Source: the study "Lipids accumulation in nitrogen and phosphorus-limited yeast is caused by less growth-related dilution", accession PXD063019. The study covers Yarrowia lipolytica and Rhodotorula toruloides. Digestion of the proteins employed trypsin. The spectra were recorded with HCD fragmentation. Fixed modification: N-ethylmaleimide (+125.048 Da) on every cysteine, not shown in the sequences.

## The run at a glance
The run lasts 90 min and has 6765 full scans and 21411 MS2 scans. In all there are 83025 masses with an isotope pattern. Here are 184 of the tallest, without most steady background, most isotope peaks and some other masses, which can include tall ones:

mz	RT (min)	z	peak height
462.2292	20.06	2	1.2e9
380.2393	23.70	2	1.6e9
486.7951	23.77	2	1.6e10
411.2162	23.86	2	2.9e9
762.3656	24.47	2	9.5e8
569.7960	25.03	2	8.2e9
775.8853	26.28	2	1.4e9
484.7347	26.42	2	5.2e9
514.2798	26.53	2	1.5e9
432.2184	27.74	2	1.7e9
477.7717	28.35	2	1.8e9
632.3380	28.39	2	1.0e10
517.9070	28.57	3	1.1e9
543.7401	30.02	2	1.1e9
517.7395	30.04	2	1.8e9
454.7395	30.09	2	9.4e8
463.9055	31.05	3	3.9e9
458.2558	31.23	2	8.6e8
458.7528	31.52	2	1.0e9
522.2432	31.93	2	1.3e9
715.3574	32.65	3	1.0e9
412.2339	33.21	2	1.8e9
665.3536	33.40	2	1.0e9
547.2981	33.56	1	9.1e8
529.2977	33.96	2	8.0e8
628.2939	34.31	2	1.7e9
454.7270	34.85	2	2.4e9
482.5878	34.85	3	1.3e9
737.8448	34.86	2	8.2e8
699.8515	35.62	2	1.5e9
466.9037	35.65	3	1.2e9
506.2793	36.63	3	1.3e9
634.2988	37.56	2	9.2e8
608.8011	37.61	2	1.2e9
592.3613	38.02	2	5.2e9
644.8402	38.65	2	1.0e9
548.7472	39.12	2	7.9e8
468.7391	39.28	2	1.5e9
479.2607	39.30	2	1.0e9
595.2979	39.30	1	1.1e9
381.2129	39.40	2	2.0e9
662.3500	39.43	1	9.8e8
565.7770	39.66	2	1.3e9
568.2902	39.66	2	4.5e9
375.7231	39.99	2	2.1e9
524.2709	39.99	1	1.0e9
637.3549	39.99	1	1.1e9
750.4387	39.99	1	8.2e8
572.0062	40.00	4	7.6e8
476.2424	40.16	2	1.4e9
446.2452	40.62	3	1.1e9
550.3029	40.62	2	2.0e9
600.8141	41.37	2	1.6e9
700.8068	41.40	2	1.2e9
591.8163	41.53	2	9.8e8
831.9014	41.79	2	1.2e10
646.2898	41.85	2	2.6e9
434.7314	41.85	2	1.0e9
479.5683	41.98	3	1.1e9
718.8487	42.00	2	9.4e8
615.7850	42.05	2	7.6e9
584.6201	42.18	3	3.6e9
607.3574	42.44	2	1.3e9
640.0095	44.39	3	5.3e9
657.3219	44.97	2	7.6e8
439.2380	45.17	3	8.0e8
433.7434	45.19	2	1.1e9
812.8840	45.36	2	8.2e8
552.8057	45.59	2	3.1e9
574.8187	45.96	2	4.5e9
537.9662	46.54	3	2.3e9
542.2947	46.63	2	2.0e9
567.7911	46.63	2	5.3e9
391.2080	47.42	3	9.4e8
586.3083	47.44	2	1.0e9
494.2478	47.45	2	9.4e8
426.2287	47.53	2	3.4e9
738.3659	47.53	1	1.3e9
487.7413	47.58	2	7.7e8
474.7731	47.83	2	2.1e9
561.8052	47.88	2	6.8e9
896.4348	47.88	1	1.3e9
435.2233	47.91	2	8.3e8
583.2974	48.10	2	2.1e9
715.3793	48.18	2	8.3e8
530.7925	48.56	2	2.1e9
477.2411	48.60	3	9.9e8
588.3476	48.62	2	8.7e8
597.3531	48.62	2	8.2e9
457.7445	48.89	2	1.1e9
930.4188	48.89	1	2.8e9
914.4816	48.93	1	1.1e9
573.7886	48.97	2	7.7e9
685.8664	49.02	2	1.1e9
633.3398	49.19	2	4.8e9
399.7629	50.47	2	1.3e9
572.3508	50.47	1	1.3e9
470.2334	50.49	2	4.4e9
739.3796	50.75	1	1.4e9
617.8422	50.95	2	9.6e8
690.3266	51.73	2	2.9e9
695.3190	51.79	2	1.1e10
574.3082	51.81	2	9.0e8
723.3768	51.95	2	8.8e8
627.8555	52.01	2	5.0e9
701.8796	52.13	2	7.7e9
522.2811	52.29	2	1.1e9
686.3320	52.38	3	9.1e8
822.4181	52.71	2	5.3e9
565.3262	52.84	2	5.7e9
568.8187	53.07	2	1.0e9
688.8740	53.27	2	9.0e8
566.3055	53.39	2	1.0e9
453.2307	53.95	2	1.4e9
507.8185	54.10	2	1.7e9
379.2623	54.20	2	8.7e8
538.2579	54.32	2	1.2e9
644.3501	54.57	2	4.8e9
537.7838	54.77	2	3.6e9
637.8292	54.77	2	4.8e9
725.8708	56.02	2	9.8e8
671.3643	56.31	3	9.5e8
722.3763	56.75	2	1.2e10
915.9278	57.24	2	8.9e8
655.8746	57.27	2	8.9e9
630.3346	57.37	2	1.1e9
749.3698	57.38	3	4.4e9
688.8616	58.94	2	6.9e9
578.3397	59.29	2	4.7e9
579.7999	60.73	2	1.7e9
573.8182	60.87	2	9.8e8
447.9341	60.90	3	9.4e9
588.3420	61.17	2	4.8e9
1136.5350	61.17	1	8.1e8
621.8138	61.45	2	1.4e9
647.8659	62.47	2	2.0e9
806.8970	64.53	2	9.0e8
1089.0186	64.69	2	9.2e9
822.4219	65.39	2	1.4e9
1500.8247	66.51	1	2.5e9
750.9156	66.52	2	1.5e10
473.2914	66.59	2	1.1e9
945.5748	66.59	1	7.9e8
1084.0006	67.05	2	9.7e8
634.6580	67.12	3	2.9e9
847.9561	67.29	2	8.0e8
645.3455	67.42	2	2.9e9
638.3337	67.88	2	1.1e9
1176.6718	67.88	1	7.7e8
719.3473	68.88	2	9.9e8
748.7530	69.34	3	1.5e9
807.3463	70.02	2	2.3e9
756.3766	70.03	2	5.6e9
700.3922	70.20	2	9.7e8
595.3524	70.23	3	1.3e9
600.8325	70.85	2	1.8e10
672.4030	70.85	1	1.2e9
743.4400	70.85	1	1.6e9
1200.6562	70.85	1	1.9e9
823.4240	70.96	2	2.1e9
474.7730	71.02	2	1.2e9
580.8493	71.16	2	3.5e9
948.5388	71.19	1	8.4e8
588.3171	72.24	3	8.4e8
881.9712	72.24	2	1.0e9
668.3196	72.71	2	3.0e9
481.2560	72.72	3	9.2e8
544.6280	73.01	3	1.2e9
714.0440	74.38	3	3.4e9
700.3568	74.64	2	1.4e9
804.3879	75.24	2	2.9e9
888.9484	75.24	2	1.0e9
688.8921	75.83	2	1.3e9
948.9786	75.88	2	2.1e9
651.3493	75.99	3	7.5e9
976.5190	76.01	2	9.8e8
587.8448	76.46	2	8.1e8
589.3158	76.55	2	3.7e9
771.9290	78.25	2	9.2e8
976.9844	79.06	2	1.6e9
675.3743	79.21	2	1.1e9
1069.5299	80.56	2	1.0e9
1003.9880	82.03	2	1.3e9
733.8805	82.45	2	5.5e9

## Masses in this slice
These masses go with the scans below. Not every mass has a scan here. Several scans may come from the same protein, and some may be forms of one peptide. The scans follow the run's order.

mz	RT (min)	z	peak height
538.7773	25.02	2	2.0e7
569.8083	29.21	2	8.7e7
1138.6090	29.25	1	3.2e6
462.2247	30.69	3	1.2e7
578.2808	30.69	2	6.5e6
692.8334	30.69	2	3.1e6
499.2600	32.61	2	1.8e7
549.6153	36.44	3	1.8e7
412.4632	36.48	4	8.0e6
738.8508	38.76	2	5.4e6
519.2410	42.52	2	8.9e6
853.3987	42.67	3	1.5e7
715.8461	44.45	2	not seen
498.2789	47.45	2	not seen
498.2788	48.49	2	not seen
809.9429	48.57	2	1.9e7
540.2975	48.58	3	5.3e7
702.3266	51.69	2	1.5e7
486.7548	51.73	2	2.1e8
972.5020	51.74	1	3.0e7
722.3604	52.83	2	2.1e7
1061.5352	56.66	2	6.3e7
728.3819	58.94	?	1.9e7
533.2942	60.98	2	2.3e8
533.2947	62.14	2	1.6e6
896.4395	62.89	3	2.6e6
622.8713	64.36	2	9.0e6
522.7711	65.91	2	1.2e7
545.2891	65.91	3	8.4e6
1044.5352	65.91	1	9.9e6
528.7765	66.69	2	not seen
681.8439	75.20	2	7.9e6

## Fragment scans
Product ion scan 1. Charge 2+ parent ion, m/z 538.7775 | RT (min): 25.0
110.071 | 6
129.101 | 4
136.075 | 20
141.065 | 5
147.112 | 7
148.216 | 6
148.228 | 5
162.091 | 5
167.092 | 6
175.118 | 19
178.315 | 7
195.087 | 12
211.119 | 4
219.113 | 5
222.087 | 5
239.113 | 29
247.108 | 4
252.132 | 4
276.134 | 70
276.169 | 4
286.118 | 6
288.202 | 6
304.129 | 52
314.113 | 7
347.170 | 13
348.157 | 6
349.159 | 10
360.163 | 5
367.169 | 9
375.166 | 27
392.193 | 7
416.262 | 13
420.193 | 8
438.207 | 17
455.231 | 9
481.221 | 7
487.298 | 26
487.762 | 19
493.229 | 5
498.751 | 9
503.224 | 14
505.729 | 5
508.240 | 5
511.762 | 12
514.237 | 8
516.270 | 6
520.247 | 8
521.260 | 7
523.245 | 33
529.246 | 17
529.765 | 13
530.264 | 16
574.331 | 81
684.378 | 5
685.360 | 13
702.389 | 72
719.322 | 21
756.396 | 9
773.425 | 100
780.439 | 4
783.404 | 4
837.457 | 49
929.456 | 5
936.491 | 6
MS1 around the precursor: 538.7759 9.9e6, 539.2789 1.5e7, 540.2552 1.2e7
Labelled peaks: no assignments
Top candidate: not identified

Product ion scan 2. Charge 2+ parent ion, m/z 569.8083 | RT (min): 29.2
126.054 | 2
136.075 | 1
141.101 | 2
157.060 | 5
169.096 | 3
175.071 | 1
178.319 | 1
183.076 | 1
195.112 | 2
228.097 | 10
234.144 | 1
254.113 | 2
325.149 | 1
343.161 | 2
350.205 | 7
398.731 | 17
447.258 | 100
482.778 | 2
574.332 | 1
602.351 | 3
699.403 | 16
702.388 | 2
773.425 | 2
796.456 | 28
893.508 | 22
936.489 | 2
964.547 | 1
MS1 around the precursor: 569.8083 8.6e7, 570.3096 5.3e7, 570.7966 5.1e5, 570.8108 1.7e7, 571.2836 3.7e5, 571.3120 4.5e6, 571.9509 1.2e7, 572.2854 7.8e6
Labelled peaks: 141.101 is int. AP-CO, 157.060 is b2-H2O, 169.096 is int. AP, 175.071 is b2, 195.112 is int. PP, 228.097 is b3-H2O, 234.144 is y2, 325.149 is b4-H2O, 343.161 is b4, 350.205 is y7²⁺, 398.731 is y8²⁺, 447.258 is y9²⁺, 482.778 is y10²⁺, 602.351 is y6, 699.403 is y7, 796.456 is y8, 893.508 is y9, 964.547 is y10
Top candidate: SSAPPPPTGLSK
Confidence in the match: 0.99
Further peaks fit a co-eluting peptide: TTYAQSAQIR [z=2] - 574.332 is y5, 702.388 is y6, 773.425 is y7, 936.489 is y8

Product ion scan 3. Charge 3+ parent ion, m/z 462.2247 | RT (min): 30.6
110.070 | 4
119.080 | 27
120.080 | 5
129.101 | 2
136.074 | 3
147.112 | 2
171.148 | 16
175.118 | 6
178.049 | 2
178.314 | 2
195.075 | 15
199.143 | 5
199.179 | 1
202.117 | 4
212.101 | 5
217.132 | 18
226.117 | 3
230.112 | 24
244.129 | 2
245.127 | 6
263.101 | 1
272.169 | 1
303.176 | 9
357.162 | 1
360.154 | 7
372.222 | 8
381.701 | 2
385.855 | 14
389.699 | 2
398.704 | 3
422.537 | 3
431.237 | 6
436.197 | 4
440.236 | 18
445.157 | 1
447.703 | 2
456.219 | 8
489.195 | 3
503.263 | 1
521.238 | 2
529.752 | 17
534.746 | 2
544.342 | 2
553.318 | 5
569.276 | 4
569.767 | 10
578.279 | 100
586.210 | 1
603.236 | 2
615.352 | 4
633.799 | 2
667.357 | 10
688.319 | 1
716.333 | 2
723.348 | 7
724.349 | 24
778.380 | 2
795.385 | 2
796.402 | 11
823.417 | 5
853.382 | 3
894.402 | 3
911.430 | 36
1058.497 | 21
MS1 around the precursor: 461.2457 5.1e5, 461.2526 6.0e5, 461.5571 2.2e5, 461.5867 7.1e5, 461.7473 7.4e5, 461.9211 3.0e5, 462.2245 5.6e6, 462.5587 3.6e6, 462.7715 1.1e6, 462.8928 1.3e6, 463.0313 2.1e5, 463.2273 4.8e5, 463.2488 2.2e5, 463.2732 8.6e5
Labelled peaks: 110.070 is imm H, 120.080 is imm F, 175.118 is y1, 202.117 is a2, 212.101 is b2-H2O, 217.132 is int. PF-CO, 226.117 is int. QP, 230.112 is b2, 245.127 is int. PF, 263.101 is int. FD, 303.176 is y2, 360.154 is int. PFD, 385.855 is y9³⁺, 389.699 is y6-H2O²⁺, 398.704 is y6²⁺, 440.236 is y3, 447.703 is y7-NH3²⁺, 456.219 is y7²⁺, 489.195 is int. PFDE, 521.238 is y8-NH3²⁺, 529.752 is y8²⁺, 553.318 is y4, 569.276 is y9-H2O²⁺, 569.767 is y9-NH3²⁺, 578.279 is y9²⁺, 603.236 is int. PFDEN, 633.799 is y10-NH3²⁺, 667.357 is y5, 796.402 is y6, 894.402 is y7-NH3, 911.430 is y7, 1058.497 is y8
Top candidate: TQPFDENLHQR
Confidence in the match: 0.99

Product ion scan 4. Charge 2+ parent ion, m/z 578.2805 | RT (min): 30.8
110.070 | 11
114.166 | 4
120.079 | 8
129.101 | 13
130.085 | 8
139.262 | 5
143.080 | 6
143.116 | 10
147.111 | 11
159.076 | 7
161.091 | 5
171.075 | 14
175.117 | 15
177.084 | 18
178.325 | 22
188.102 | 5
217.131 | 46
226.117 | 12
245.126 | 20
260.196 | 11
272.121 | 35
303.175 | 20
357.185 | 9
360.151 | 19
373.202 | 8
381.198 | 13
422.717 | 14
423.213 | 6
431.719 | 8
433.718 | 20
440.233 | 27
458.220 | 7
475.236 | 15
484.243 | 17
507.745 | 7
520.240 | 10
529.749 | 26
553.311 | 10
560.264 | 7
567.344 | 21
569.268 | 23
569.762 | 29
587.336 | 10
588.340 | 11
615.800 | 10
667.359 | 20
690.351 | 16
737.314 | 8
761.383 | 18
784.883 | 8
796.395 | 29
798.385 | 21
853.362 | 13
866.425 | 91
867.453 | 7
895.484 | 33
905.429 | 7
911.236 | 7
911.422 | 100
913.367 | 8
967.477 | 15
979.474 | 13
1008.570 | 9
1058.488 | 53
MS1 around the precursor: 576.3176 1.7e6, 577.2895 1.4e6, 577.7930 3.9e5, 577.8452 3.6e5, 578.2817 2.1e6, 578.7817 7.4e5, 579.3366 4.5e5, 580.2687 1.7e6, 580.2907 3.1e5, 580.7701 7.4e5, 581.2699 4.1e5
Against scan 3, the neutral mass is about 229.11 Da lighter. The two peak together, so the shorter may have broken off the longer in the ion source. Recurring here: that scan's y2, y3, y4, y5, y6, y7, y8 and y8²⁺.
Labelled peaks: 110.070 is imm H, 120.079 is imm F, 175.117 is y1, 217.131 is a2, 245.126 is b2, 303.175 is y2, 360.151 is b3, 440.233 is y3, 529.749 is y8²⁺, 553.311 is y4, 569.268 is precursor-H2O²⁺, 569.762 is precursor-NH3²⁺, 667.359 is y5, 796.395 is y6, 911.422 is y7, 1058.488 is y8
Top candidate: PFDENLHQR
Confidence in the match: 0.99

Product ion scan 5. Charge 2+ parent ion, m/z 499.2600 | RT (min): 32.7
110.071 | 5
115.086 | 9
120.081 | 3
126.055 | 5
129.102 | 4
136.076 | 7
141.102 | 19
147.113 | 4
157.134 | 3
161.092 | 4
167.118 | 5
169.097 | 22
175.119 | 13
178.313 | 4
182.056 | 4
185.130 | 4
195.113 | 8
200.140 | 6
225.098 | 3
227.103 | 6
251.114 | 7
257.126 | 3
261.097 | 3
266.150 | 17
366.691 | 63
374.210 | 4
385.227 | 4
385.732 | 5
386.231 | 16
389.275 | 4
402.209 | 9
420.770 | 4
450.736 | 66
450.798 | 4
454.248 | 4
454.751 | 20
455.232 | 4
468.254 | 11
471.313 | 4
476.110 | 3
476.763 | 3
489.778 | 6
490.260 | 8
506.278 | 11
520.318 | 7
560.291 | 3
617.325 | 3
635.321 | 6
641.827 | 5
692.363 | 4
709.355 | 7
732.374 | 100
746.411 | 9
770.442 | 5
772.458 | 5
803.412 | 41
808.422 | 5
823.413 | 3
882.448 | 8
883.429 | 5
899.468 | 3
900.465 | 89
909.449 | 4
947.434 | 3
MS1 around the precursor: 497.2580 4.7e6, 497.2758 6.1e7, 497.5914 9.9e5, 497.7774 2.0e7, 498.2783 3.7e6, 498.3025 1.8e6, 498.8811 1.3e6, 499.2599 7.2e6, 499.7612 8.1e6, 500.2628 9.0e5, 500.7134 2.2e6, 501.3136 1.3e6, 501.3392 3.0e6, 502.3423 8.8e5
Labelled peaks: 141.102 is int. PA-CO, 167.118 is a2, 169.097 is int. PA, 175.119 is y1, 195.113 is b2, 227.103 is int. PE, 266.150 is b3, 366.691 is y6²⁺, 402.209 is y7²⁺, 450.736 is y8²⁺, 490.260 is precursor-H2O²⁺, 506.278 is y4, 635.321 is y5, 692.363 is b7, 732.374 is y6, 803.412 is y7, 823.413 is b8, 882.448 is y8-H2O, 900.465 is y8
Top candidate: PPAPETVMR
Confidence in the match: 0.99

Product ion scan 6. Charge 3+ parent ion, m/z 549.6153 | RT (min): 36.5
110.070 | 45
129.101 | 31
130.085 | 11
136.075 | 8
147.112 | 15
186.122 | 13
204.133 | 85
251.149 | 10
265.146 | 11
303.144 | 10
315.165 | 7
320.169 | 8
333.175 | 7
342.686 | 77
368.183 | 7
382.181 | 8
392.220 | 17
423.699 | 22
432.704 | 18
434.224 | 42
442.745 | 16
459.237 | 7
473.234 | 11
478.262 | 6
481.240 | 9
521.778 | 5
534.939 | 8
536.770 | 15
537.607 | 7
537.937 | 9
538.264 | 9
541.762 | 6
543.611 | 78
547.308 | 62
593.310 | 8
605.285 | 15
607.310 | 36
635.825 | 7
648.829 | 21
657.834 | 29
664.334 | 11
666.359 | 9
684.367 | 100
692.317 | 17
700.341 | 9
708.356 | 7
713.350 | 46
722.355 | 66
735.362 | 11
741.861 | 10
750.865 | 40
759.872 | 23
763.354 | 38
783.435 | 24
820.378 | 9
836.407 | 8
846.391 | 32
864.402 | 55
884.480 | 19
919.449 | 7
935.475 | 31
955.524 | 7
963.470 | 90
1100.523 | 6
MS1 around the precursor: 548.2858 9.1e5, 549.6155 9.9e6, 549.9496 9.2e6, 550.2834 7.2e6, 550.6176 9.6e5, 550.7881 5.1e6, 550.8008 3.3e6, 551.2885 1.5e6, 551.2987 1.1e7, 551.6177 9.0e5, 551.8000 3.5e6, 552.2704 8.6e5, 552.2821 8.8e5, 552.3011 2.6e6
Labelled peaks: 110.070 is imm H, 129.101 is y1-H2O, 130.085 is y1-NH3, 136.075 is imm Y, 147.112 is y1, 186.122 is y2-H2O, 204.133 is y2, 251.149 is int. HL, 303.144 is b5²⁺, 315.165 is y3-H2O, 320.169 is b2, 333.175 is y3, 342.686 is y6²⁺, 382.181 is b7²⁺, 392.220 is y7²⁺, 423.699 is b8-H2O²⁺, 432.704 is b8²⁺, 434.224 is y4, 442.745 is y8²⁺, 473.234 is b9-H2O²⁺, 478.262 is y9²⁺, 481.240 is int. HLTE, 521.778 is y10²⁺, 541.762 is b10-H2O²⁺, 543.611 is precursor-H2O³⁺, 547.308 is y5, 605.285 is b5, 607.310 is b11²⁺, 635.825 is y12²⁺, 648.829 is b12-H2O²⁺, 657.834 is b12²⁺, 664.334 is y13²⁺, 666.359 is y6-H2O, 684.367 is y6, 692.317 is b6, 713.350 is b13-H2O²⁺, 722.355 is b13²⁺, 735.362 is a7, 741.861 is b14-H2O²⁺, 750.865 is b14²⁺, 763.354 is b7, 783.435 is y7, 836.407 is a8, 846.391 is b8-H2O, 864.402 is b8, 884.480 is y8, 935.475 is a9, 955.524 is y9, 963.470 is b9, 1100.523 is b10
Top candidate: YRGPMSATVHLTEGK
Confidence in the match: 0.99

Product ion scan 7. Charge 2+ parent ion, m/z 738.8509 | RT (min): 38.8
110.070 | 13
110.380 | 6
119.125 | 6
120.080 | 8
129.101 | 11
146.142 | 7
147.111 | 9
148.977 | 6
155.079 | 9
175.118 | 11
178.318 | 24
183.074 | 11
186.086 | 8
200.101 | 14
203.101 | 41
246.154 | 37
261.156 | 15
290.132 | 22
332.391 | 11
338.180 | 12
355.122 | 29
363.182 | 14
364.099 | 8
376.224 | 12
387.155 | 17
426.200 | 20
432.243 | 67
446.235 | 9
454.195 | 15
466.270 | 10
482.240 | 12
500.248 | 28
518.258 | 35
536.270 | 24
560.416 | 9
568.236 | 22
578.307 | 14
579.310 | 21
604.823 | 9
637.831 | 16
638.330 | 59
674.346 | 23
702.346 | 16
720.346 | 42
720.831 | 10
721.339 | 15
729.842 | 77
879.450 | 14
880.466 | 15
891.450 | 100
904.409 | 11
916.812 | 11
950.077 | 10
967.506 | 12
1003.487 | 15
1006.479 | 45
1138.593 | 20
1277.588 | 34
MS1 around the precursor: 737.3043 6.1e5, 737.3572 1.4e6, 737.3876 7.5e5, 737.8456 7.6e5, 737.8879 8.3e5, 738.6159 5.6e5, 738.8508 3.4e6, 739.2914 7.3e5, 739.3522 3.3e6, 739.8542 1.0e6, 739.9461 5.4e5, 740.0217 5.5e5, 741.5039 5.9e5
Labelled peaks: 120.080 is imm F, 129.101 is y1-H2O, 147.111 is y1, 183.074 is b2-NH3, 200.101 is b2, 355.122 is b4-NH3, 432.243 is y4, 446.235 is y8²⁺, 454.195 is b5-NH3, 568.236 is b6-H2O, 579.310 is y5, 729.842 is precursor-H2O²⁺, 891.450 is y8, 1006.479 is y9, 1277.588 is y12
Top candidate: QADGVDPNTFPSTK
Confidence in the match: 0.90

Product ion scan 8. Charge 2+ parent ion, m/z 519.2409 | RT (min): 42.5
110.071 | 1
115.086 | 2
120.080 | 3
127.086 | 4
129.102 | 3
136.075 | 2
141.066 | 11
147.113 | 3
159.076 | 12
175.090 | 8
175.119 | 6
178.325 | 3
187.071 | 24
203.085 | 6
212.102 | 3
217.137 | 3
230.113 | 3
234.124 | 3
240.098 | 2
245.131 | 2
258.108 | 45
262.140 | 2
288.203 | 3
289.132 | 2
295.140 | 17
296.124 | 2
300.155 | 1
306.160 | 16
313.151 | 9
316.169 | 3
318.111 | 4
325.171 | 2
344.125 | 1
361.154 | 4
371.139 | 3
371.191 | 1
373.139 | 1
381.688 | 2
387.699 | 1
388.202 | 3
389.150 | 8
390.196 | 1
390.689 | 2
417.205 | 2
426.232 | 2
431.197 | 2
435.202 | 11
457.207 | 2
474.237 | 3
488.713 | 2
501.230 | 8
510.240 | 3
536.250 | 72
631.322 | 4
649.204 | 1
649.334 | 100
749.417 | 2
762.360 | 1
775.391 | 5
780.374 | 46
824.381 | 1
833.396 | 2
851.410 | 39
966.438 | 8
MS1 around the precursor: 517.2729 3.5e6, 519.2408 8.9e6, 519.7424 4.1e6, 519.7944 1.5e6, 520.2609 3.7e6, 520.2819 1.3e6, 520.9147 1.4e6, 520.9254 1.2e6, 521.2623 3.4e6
Labelled peaks: 159.076 is a2, 175.090 is int. AM-CO, 175.119 is y1, 187.071 is b2, 203.085 is int. AM, 217.137 is int. ML-CO, 230.113 is a3, 240.098 is b3-H2O, 245.131 is int. ML, 258.108 is b3, 289.132 is y2-NH3, 306.160 is y2, 316.169 is y5-H2O²⁺, 318.111 is int. DAM, 325.171 is y5²⁺, 361.154 is a4, 371.139 is b4-H2O, 381.688 is y6-H2O²⁺, 389.150 is b4, 390.689 is y6²⁺, 417.205 is y7-H2O²⁺, 431.197 is int. DAML, 435.202 is y3, 510.240 is precursor-H2O²⁺, 536.250 is y4, 631.322 is y5-H2O, 649.334 is y5, 762.360 is y6-H2O, 780.374 is y6, 833.396 is y7-H2O, 851.410 is y7, 966.438 is y8
Top candidate: ADAMLTEMR
Confidence in the match: 0.99

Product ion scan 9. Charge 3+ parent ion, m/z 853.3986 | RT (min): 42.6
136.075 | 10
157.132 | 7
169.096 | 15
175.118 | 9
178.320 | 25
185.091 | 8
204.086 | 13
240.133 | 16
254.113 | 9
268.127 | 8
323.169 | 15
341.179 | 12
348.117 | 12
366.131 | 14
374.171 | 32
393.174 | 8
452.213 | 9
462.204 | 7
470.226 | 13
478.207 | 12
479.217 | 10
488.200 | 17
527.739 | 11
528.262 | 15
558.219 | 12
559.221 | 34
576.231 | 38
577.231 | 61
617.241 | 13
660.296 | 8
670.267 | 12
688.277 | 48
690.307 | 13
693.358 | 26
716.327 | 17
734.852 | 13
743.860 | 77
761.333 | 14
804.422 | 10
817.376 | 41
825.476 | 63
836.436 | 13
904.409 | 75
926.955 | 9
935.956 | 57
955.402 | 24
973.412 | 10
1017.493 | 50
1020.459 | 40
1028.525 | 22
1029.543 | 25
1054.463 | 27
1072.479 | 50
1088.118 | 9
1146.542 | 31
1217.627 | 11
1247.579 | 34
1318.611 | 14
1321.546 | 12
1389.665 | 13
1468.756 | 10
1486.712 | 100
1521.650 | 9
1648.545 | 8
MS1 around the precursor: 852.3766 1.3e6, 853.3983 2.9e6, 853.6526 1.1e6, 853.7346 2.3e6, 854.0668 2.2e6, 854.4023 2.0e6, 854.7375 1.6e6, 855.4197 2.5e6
Labelled peaks: 169.096 is int. AP, 175.118 is y1, 185.091 is b2, 240.133 is int. PAA, 254.113 is b3-H2O, 341.179 is int. PAAT, 470.226 is int. PAATE, 488.200 is b5, 617.241 is b6, 670.267 is b7-H2O, 688.277 is b7, 716.327 is y6, 734.852 is y14-H2O²⁺, 743.860 is y14²⁺, 817.376 is y7, 904.409 is y8, 926.955 is y18-H2O²⁺, 935.956 is y18²⁺, 955.402 is b10-H2O, 973.412 is b10, 1017.493 is y9, 1054.463 is b11-H2O, 1072.479 is b11, 1146.542 is y10, 1247.579 is y11, 1318.611 is y12, 1389.665 is y13, 1486.712 is y14
Top candidate: PSSTDEAPSTVPAATELSTSSTHER
Confidence in the match: 0.99

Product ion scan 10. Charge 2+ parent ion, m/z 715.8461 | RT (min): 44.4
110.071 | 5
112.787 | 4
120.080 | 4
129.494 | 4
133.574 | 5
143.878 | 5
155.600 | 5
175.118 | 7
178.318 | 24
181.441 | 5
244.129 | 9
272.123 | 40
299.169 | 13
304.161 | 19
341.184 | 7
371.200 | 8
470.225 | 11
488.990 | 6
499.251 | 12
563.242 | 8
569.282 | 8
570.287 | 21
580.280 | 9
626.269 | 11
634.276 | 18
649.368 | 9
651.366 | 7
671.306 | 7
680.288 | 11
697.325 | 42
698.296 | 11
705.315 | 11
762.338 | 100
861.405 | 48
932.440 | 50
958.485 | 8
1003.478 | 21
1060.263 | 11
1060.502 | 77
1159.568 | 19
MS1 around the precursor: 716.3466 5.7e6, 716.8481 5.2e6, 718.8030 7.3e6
Labelled peaks: 175.118 is y1, 244.129 is a3, 272.123 is b3, 299.169 is int. VGAA, 304.161 is y2, 499.251 is b6, 563.242 is y5, 570.287 is b7, 634.276 is y6, 705.315 is y7, 762.338 is y8, 861.405 is y9, 932.440 is y10, 1003.478 is y11, 1060.502 is y12, 1159.568 is y13
Top candidate: DGVVGAAVGAASGDER
Confidence in the match: 0.99

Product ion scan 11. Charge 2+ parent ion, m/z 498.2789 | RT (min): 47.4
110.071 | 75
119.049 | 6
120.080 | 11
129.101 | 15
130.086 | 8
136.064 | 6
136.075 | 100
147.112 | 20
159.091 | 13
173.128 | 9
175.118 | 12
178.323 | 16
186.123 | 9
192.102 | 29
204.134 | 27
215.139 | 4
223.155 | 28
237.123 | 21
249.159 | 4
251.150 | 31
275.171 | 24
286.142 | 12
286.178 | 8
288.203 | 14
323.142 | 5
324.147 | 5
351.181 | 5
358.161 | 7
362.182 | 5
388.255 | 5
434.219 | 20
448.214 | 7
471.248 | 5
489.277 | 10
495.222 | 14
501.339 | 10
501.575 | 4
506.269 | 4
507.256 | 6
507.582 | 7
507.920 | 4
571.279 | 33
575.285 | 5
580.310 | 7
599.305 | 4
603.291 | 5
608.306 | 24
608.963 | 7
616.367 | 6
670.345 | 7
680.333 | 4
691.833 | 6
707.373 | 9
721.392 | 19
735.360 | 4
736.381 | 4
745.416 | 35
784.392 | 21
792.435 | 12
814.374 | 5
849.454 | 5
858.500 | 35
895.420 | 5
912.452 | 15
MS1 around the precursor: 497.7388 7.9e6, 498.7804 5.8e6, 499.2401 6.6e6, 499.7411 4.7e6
Labelled peaks: 110.071 is imm H, 129.101 is y1-H2O, 130.086 is y1-NH3, 147.112 is y1, 186.123 is y2-H2O, 204.134 is y2, 223.155 is a2, 251.150 is b2, 275.171 is y3, 358.161 is int. LED, 362.182 is b3-H2O, 388.255 is y4, 471.248 is int. LEDL, 489.277 is precursor-H2O²⁺, 495.222 is b4, 501.339 is y5, 580.310 is a5, 608.306 is b5, 616.367 is y6, 721.392 is b6, 745.416 is y7, 792.435 is b7, 849.454 is b8, 858.500 is y8
Top candidate: HLEDLLAGK
Confidence in the match: 0.99

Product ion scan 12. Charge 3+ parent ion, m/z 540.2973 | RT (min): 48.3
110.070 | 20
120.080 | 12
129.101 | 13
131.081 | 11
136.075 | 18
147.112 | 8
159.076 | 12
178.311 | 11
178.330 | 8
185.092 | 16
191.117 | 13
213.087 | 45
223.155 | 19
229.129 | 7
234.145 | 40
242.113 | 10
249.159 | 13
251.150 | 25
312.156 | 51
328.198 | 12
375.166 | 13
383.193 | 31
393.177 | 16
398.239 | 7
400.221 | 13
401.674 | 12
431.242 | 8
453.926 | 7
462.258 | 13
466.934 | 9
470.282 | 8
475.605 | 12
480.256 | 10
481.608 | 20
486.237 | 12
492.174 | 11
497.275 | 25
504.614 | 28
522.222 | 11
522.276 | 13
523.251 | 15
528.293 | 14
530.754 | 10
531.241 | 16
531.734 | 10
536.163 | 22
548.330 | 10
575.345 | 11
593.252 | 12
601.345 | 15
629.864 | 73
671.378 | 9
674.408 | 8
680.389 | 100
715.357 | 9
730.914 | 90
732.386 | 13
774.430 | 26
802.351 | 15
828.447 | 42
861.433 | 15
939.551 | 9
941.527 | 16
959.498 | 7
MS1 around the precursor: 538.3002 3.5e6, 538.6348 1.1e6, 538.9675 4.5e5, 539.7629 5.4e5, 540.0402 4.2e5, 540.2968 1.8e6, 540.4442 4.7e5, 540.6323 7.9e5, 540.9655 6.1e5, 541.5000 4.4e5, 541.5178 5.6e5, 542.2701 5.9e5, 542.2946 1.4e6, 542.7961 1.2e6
Labelled peaks: 129.101 is y1-H2O, 131.081 is a2, 136.075 is imm Y, 147.112 is y1, 159.076 is b2, 234.145 is y2, 242.113 is b3-H2O, 453.926 is y12³⁺, 462.258 is y4, 470.282 is y9²⁺, 548.330 is y10²⁺, 575.345 is y5, 629.864 is y11²⁺, 671.378 is y12-H2O²⁺, 674.408 is y6, 680.389 is y12²⁺, 730.914 is y13²⁺, 774.430 is y14²⁺, 939.551 is y9
Top candidate: ASTTYRPPAVILDSK
Confidence in the match: 0.99

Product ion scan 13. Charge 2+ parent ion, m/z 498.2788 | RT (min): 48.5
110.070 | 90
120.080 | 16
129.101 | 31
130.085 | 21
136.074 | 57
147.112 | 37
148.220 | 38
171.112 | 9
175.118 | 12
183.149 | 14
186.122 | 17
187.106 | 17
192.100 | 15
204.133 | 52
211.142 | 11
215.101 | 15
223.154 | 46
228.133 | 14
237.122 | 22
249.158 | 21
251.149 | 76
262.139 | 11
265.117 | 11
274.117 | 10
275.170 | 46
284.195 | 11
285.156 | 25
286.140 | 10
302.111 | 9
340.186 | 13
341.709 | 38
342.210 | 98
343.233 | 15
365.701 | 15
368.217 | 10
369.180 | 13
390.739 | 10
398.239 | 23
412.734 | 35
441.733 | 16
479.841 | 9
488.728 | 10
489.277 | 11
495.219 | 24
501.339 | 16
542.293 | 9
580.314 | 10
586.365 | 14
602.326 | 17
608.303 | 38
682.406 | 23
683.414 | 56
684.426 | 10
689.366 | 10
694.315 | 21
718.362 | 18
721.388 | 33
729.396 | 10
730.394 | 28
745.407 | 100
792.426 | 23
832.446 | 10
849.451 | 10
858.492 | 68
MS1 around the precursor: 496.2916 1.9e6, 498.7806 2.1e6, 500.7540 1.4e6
Same precursor as scan 11. Recurring here: that scan's b7, b8, y1, y2, y3, y5, y7 and y8.
Labelled peaks: 110.070 is imm H, 129.101 is y1-H2O, 130.085 is y1-NH3, 147.112 is y1, 186.122 is y2-H2O, 187.106 is y2-NH3, 204.133 is y2, 223.154 is a2, 251.149 is b2, 275.170 is y3, 489.277 is precursor-H2O²⁺, 495.219 is b4, 501.339 is y5, 608.303 is b5, 721.388 is b6, 745.407 is y7, 792.426 is b7, 849.451 is b8, 858.492 is y8
Top candidate: HLEDLLAGK
Confidence in the match: 0.99

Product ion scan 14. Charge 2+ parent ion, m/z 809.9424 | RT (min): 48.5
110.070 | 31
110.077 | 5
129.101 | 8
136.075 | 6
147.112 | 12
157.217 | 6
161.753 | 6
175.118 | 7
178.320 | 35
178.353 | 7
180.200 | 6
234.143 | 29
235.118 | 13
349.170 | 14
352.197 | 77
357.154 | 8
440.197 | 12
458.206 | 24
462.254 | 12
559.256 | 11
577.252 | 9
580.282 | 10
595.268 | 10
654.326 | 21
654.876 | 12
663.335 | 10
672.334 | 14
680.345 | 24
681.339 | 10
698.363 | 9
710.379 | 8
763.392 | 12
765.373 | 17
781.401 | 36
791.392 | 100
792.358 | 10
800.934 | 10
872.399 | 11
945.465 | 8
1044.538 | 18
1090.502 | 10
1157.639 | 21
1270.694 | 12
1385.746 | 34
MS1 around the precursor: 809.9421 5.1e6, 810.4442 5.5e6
The same neutral mass as scan 12, in a different charge state and at about the same time. Recurring here: that scan's y1, y2 and y4.
Labelled peaks: 129.101 is y1-H2O, 136.075 is imm Y, 147.112 is y1, 234.143 is y2, 349.170 is y3, 462.254 is y4, 680.345 is b6, 800.934 is precursor-H2O²⁺, 945.465 is b9, 1044.538 is b10, 1157.639 is b11, 1270.694 is b12, 1385.746 is b13
Top candidate: ASTTYRPPAVILDSK
Confidence in the match: 0.99

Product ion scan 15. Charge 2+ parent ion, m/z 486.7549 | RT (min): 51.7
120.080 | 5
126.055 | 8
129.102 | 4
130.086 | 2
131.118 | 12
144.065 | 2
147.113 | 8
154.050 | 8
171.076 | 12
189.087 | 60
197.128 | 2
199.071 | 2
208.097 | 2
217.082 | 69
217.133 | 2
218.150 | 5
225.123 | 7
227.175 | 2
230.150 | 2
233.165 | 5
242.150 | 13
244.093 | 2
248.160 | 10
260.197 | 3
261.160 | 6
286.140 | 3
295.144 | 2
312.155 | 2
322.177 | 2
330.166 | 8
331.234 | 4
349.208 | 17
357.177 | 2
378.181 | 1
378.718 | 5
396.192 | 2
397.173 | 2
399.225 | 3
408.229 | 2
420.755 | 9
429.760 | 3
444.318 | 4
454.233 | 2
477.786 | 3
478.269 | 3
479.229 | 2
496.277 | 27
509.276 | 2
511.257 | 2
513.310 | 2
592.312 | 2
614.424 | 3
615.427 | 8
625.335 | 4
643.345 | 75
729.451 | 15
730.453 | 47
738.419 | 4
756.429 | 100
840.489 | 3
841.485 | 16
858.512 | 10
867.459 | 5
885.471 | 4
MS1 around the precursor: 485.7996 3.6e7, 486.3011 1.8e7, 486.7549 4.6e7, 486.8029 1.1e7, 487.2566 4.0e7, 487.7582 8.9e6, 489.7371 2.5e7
Labelled peaks: 120.080 is imm F, 129.102 is y1-H2O, 130.086 is y1-NH3, 147.113 is y1, 189.087 is a2, 199.071 is b2-H2O, 217.082 is b2, 230.150 is y2-H2O, 233.165 is int. IF-CO, 248.160 is y2, 261.160 is int. IF, 295.144 is int. FF, 312.155 is b3-H2O, 322.177 is y5²⁺, 330.166 is b3, 349.208 is y3, 378.181 is int. FFT-H2O, 378.718 is y6²⁺, 396.192 is int. FFT, 408.229 is int. IFF, 478.269 is y4-H2O, 496.277 is y4, 509.276 is int. IFFT, 625.335 is y5-H2O, 643.345 is y5, 738.419 is y6-H2O, 756.429 is y6, 867.459 is y7-H2O, 885.471 is y7
Top candidate: SEIFFTTK
Confidence in the match: 0.99
Further peaks fit a co-eluting peptide: LQDGILLAK [z=2] - 218.150 is y2, 242.150 is b2, 331.234 is y3, 357.177 is b3, 444.318 is y4, 614.424 is y6, 729.451 is y7

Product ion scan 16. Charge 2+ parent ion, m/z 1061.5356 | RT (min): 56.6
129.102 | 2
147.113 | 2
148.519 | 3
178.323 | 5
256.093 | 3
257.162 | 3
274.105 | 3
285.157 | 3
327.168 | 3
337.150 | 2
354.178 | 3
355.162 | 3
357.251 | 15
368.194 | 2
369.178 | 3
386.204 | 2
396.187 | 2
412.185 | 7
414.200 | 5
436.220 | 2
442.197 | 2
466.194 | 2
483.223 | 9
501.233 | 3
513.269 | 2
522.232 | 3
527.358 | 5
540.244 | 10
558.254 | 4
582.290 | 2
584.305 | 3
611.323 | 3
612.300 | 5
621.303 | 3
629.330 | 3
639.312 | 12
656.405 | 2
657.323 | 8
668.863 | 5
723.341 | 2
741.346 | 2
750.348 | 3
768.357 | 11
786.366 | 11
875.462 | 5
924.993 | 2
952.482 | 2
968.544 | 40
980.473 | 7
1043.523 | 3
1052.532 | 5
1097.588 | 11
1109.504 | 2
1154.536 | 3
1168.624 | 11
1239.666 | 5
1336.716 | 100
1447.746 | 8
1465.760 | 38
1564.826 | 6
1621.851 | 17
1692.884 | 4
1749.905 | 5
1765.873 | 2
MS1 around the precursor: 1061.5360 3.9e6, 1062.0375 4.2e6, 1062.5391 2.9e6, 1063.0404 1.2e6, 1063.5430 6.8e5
Labelled peaks: 129.102 is y1-H2O, 147.113 is y1, 256.093 is b3-H2O, 274.105 is b3, 285.157 is int. VGAG, 355.162 is b4-H2O, 357.251 is y3, 369.178 is int. EPAA, 412.185 is b5-H2O, 442.197 is int. EPSQ, 483.223 is b6-H2O, 501.233 is b6, 527.358 is y5, 540.244 is b7-H2O, 558.254 is b7, 612.300 is int. PSQEGL, 629.330 is a8, 639.312 is b8-H2O, 656.405 is y6, 657.323 is b8, 668.863 is y13²⁺, 768.357 is b9-H2O, 786.366 is b9, 875.462 is y18²⁺, 924.993 is y19²⁺, 968.544 is y9, 1052.532 is precursor-H2O²⁺, 1097.588 is y10, 1154.536 is b13, 1168.624 is y11, 1239.666 is y12, 1336.716 is y13, 1447.746 is y14-H2O, 1465.760 is y14, 1564.826 is y15, 1621.851 is y16, 1692.884 is y17, 1749.905 is y18
Top candidate: EGSVGAGVEPAAEPSQEGLPLK
Confidence in the match: 0.99

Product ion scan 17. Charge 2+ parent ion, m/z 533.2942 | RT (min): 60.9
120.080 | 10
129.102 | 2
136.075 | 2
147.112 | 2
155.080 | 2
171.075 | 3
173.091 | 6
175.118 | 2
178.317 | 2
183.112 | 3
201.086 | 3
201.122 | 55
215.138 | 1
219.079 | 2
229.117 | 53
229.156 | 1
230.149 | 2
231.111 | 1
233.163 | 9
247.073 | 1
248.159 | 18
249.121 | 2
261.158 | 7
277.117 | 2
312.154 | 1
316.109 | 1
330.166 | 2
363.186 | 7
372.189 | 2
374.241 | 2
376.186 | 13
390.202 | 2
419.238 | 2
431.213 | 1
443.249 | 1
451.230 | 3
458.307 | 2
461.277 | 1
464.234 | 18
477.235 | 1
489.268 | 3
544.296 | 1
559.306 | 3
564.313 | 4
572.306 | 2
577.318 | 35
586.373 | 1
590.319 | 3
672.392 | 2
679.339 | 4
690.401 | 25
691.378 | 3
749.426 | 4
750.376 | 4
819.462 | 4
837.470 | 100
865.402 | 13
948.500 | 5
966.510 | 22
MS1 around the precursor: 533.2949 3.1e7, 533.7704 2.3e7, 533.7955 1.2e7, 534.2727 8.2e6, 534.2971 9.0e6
Labelled peaks: 120.080 is imm F, 129.102 is y1-H2O, 147.112 is y1, 201.122 is a2, 215.138 is int. LT, 229.117 is b2, 230.149 is y2-H2O, 233.163 is int. FL-CO, 248.159 is y2, 249.121 is int. EF-CO, 261.158 is int. FL, 277.117 is int. EF, 312.154 is int. LTD-H2O, 330.166 is int. LTD, 363.186 is y3, 372.189 is int. EFL-H2O, 374.241 is int. FLL, 376.186 is b3, 390.202 is int. EFL, 419.238 is y7²⁺, 431.213 is int. LTDT, 443.249 is int. LLTD, 461.277 is a4, 464.234 is y4, 489.268 is b4, 559.306 is y5-H2O, 577.318 is y5, 672.392 is y6-H2O, 690.401 is y6, 819.462 is y7-H2O, 837.470 is y7, 948.500 is y8-H2O, 966.510 is y8
Top candidate: VEFLLTDTK
Confidence in the match: 0.99

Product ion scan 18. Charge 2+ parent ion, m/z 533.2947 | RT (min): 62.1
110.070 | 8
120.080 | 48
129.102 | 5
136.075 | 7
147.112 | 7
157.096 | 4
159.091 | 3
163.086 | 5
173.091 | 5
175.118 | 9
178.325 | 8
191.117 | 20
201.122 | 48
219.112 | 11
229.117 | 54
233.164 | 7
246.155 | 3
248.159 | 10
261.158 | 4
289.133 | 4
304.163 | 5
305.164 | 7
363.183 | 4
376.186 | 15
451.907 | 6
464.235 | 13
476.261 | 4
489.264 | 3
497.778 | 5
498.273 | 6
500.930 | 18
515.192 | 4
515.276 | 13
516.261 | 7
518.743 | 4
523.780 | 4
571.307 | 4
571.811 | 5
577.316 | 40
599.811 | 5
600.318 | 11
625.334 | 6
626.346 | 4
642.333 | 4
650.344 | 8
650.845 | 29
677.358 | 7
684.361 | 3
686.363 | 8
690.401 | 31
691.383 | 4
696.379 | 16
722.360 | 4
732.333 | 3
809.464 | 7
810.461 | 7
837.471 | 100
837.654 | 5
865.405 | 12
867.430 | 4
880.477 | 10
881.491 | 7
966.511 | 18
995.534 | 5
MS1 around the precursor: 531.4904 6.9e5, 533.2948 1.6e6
The same precursor as scan 17. The peaks in common include scan 17's y1, y2, y3, y4, y5, y6, y7 and y8.
Labelled peaks: 120.080 is imm F, 129.102 is y1-H2O, 147.112 is y1, 201.122 is a2, 229.117 is b2, 233.164 is int. FL-CO, 248.159 is y2, 261.158 is int. FL, 363.183 is y3, 376.186 is b3, 464.235 is y4, 489.264 is b4, 577.316 is y5, 690.401 is y6, 837.471 is y7, 966.511 is y8
Top candidate: VEFLLTDTK
Confidence in the match: 0.99

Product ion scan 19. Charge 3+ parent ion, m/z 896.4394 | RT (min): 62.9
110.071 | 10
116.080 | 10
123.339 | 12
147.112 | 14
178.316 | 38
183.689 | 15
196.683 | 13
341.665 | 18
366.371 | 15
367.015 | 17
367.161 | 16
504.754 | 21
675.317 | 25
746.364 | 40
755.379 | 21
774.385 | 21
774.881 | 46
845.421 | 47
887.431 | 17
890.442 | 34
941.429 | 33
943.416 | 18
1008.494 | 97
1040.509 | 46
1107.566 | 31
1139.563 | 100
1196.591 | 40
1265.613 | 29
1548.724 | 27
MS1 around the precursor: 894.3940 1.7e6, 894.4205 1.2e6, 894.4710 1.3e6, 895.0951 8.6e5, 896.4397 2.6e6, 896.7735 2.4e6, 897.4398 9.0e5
Labelled peaks: no assignments
Top candidate: none found

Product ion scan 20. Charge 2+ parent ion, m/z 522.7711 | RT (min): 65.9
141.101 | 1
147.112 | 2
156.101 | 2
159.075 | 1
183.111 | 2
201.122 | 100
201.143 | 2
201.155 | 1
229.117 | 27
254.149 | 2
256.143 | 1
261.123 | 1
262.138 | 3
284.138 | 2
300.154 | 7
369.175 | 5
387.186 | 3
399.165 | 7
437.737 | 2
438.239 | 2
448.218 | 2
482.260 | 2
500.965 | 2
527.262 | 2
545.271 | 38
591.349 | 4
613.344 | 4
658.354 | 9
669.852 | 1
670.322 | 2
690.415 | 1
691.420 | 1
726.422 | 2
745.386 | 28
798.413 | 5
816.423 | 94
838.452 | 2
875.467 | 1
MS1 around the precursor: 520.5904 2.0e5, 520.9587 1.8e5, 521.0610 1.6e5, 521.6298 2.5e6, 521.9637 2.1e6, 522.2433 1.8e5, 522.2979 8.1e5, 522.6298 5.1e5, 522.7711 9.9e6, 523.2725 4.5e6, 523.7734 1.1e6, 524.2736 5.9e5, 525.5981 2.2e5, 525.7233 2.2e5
Labelled peaks: 147.112 is y1, 159.075 is int. AS, 201.122 is a2, 229.117 is b2, 256.143 is int. PW-CO, 262.138 is y2, 284.138 is int. PW, 300.154 is b3, 369.175 is b4-H2O, 387.186 is b4, 399.165 is int. PWD, 448.218 is y3, 482.260 is b5-H2O, 527.262 is y4-H2O, 545.271 is y4, 658.354 is y5, 745.386 is y6, 798.413 is y7-H2O, 816.423 is y7
Top candidate: DIASLPWDK
Confidence in the match: 0.99

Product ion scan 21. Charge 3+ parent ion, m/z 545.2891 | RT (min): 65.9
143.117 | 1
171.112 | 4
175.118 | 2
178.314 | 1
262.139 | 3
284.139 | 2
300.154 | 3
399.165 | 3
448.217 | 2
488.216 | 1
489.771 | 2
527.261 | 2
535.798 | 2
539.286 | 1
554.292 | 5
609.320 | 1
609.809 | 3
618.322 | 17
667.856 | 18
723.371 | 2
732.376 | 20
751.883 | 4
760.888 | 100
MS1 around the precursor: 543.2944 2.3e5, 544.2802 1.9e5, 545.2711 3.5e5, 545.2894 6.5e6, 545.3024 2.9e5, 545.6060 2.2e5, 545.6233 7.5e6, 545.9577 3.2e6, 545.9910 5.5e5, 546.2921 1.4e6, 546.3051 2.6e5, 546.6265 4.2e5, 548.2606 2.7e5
Labelled peaks: 143.117 is a2, 171.112 is b2, 175.118 is y1, 300.154 is b3, 489.771 is y7²⁺, 539.286 is precursor-H2O³⁺, 554.292 is y8²⁺, 609.320 is y9-H2O²⁺, 609.809 is y9-NH3²⁺, 618.322 is y9²⁺, 667.856 is y10²⁺, 723.371 is y11-H2O²⁺, 732.376 is y11²⁺, 751.883 is y12-H2O²⁺, 760.888 is y12²⁺
Top candidate: IGEVQELLEEYRR
Confidence in the match: 0.99

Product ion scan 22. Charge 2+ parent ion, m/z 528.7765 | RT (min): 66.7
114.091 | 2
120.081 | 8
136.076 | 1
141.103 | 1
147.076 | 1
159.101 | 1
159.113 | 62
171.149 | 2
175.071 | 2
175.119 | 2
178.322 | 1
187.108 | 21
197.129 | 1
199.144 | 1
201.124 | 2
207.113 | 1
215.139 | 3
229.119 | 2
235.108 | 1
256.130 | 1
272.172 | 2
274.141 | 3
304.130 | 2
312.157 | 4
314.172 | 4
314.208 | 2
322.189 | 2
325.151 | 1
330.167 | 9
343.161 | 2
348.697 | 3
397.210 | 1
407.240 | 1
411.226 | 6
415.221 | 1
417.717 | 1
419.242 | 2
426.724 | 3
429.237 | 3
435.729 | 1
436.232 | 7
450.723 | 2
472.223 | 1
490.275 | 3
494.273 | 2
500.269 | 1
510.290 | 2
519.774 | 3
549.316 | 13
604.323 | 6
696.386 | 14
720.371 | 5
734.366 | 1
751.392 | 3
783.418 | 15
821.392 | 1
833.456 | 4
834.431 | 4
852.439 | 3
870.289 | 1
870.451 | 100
Labelled peaks: 120.081 is imm F, 147.076 is int. SS-CO, 159.113 is a2, 175.071 is int. SS, 175.119 is y1, 187.108 is b2, 207.113 is int. SF-CO, 235.108 is int. SF, 256.130 is b3-H2O, 274.141 is b3, 322.189 is y2, 343.161 is b4-H2O, 348.697 is y5²⁺, 426.724 is y7-H2O²⁺, 435.729 is y7²⁺, 436.232 is y3, 519.774 is precursor-H2O²⁺, 549.316 is y4, 696.386 is y5, 783.418 is y6, 852.439 is y7-H2O, 870.451 is y7
Top candidate: SVSSFLNFR
Confidence in the match: 0.99

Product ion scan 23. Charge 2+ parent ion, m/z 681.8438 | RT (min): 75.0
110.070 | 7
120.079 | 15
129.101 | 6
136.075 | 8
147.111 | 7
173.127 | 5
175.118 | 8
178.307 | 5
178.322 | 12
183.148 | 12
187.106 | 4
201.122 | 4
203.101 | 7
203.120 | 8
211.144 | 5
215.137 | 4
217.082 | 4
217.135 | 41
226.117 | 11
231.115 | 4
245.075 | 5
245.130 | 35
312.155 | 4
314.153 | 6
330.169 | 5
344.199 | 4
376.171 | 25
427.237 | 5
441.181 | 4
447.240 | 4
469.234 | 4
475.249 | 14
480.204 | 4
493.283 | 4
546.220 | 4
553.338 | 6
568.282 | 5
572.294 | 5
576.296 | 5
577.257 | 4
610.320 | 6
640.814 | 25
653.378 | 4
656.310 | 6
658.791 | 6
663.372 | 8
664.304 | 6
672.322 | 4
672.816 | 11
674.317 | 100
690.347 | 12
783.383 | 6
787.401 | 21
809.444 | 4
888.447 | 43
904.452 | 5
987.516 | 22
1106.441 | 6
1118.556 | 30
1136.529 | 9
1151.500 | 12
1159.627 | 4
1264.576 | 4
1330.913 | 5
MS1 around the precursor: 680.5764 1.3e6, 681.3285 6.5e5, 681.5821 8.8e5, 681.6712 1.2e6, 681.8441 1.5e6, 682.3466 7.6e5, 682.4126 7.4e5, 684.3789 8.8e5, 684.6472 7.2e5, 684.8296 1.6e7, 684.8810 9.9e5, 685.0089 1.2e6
Labelled peaks: 129.101 is y1-H2O, 147.111 is y1, 173.127 is int. VT-CO, 183.148 is int. LP-CO, 201.122 is int. VT, 203.120 is int. MV-CO, 211.144 is int. LP, 215.137 is int. TL, 217.135 is a2, 231.115 is int. MV, 245.130 is b2, 344.199 is int. IMV, 376.171 is b3, 441.181 is int. PPMD, 475.249 is b4, 480.204 is y4, 576.296 is b5, 577.257 is y5, 656.310 is y6-H2O, 674.317 is y6, 787.401 is y7, 888.447 is y8, 987.516 is y9, 1118.556 is y10
Top candidate: MIMVTLPPMDSK
Confidence in the match: 0.99

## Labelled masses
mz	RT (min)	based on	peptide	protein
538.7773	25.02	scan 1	unknown	-
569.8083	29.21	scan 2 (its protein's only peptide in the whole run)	SSAPPPPTGLSK	CBF/Mak21 family-domain containing protein (A0A2T0AGQ8) (rests on one peptide)
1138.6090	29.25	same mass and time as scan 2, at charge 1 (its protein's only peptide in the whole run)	SSAPPPPTGLSK	CBF/Mak21 family-domain containing protein (A0A2T0AGQ8) (rests on one peptide)
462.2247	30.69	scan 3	TQPFDENLHQR	Serine/arginine repetitive matrix protein 2 (A0A0K3CCC7)
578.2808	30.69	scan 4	PFDENLHQR	Serine/arginine repetitive matrix protein 2 (A0A0K3CCC7)
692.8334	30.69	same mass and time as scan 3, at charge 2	TQPFDENLHQR	Serine/arginine repetitive matrix protein 2 (A0A0K3CCC7)
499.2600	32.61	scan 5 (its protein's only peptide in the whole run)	PPAPETVMR	RNA helicase (A0A2T0AD62) (rests on one peptide)
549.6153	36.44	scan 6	YRGPMSATVHLTEGK	Glycosyltransferase family 49 protein (A0A0K3CH86)
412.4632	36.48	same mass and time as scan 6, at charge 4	YRGPMSATVHLTEGK	Glycosyltransferase family 49 protein (A0A0K3CH86)
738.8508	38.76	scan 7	QADGVDPNTFPSTK	Glycosyltransferase family 49 protein (A0A0K3CH86)
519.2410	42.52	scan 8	ADAMLTEMR	Proteophosphoglycan ppg4 (A0A2T0A476)
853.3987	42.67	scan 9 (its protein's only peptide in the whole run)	PSSTDEAPSTVPAATELSTSSTHER	BY PROTMAP: gi|472587306|gb|EMS24805.1| DUF625 domain protein [Rhodosporidium toruloides NP11] gi|647401233|emb|CDR47330.1| RHTO0S14e02234g1_1 [Rhodosporidium toruloides] (A0A0K3C9I4) (rests on one peptide)
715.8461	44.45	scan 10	DGVVGAAVGAASGDER	Cystathionine beta-lyase (A0A0K3C736)
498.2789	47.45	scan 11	HLEDLLAGK	NADP-dependent oxidoreductase domain-containing protein (A0A2T0AB09)
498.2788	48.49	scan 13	HLEDLLAGK	NADP-dependent oxidoreductase domain-containing protein (A0A2T0AB09)
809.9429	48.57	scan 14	ASTTYRPPAVILDSK	Glycosyltransferase family 49 protein (A0A0K3CH86)
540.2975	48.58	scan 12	ASTTYRPPAVILDSK	Glycosyltransferase family 49 protein (A0A0K3CH86)
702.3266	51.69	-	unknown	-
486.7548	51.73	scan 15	SEIFFTTK	NADP-dependent oxidoreductase domain-containing protein (A0A2T0AB09)
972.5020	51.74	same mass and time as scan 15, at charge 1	SEIFFTTK	NADP-dependent oxidoreductase domain-containing protein (A0A2T0AB09)
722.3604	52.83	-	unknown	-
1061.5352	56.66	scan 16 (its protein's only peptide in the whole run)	EGSVGAGVEPAAEPSQEGLPLK	Putative kinesin K39 (A0A0K3CW38) (rests on one peptide)
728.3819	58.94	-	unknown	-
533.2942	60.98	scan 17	VEFLLTDTK	Cystathionine beta-lyase (A0A0K3C736)
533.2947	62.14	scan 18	VEFLLTDTK	Cystathionine beta-lyase (A0A0K3C736)
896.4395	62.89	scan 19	unknown	-
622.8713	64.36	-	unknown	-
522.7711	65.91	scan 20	DIASLPWDK	Cystathionine beta-lyase (A0A0K3C736)
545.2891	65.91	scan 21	IGEVQELLEEYRR	Cystathionine beta-lyase (A0A0K3C736)
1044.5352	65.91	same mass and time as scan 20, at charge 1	DIASLPWDK	Cystathionine beta-lyase (A0A0K3C736)
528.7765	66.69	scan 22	SVSSFLNFR	Cystathionine beta-lyase (A0A0K3C736)
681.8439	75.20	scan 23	MIMVTLPPMDSK	Proteophosphoglycan ppg4 (A0A2T0A476)

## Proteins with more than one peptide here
- Scans 3 and 4: 2 peptides of Serine/arginine repetitive matrix protein 2 (FGENESH: predicted gene_4.200, A0A0K3CCC7). These scans cover residues 117-127 of its 244 residues.
- Scans 6, 7, 12 and 14: 3 peptides of Glycosyltransferase family 49 protein (FGENESH: predicted gene_9.291, A0A0K3CH86). These scans cover residues 135-149, 263-277 and 373-386 of its 569 residues.
- Scans 8 and 23: 2 peptides of Proteophosphoglycan ppg4 (AAT19DRAFT_16748, A0A2T0A476). These scans cover residues 441-452 and 1063-1071 of its 1576 residues.
- Scans 10, 17, 18, 20, 21 and 22: 5 peptides of Cystathionine beta-lyase (FGENESH: predicted gene_1.343, A0A0K3C736). These scans cover residues 520-528, 698-706, 1965-1973, 1986-2001 and 2109-2121 of its 2165 residues.
- Scans 11, 13 and 15: 2 peptides of NADP-dependent oxidoreductase domain-containing protein (AAT19DRAFT_14213, A0A2T0AB09). These scans cover residues 105-112 and 181-189 of its 310 residues.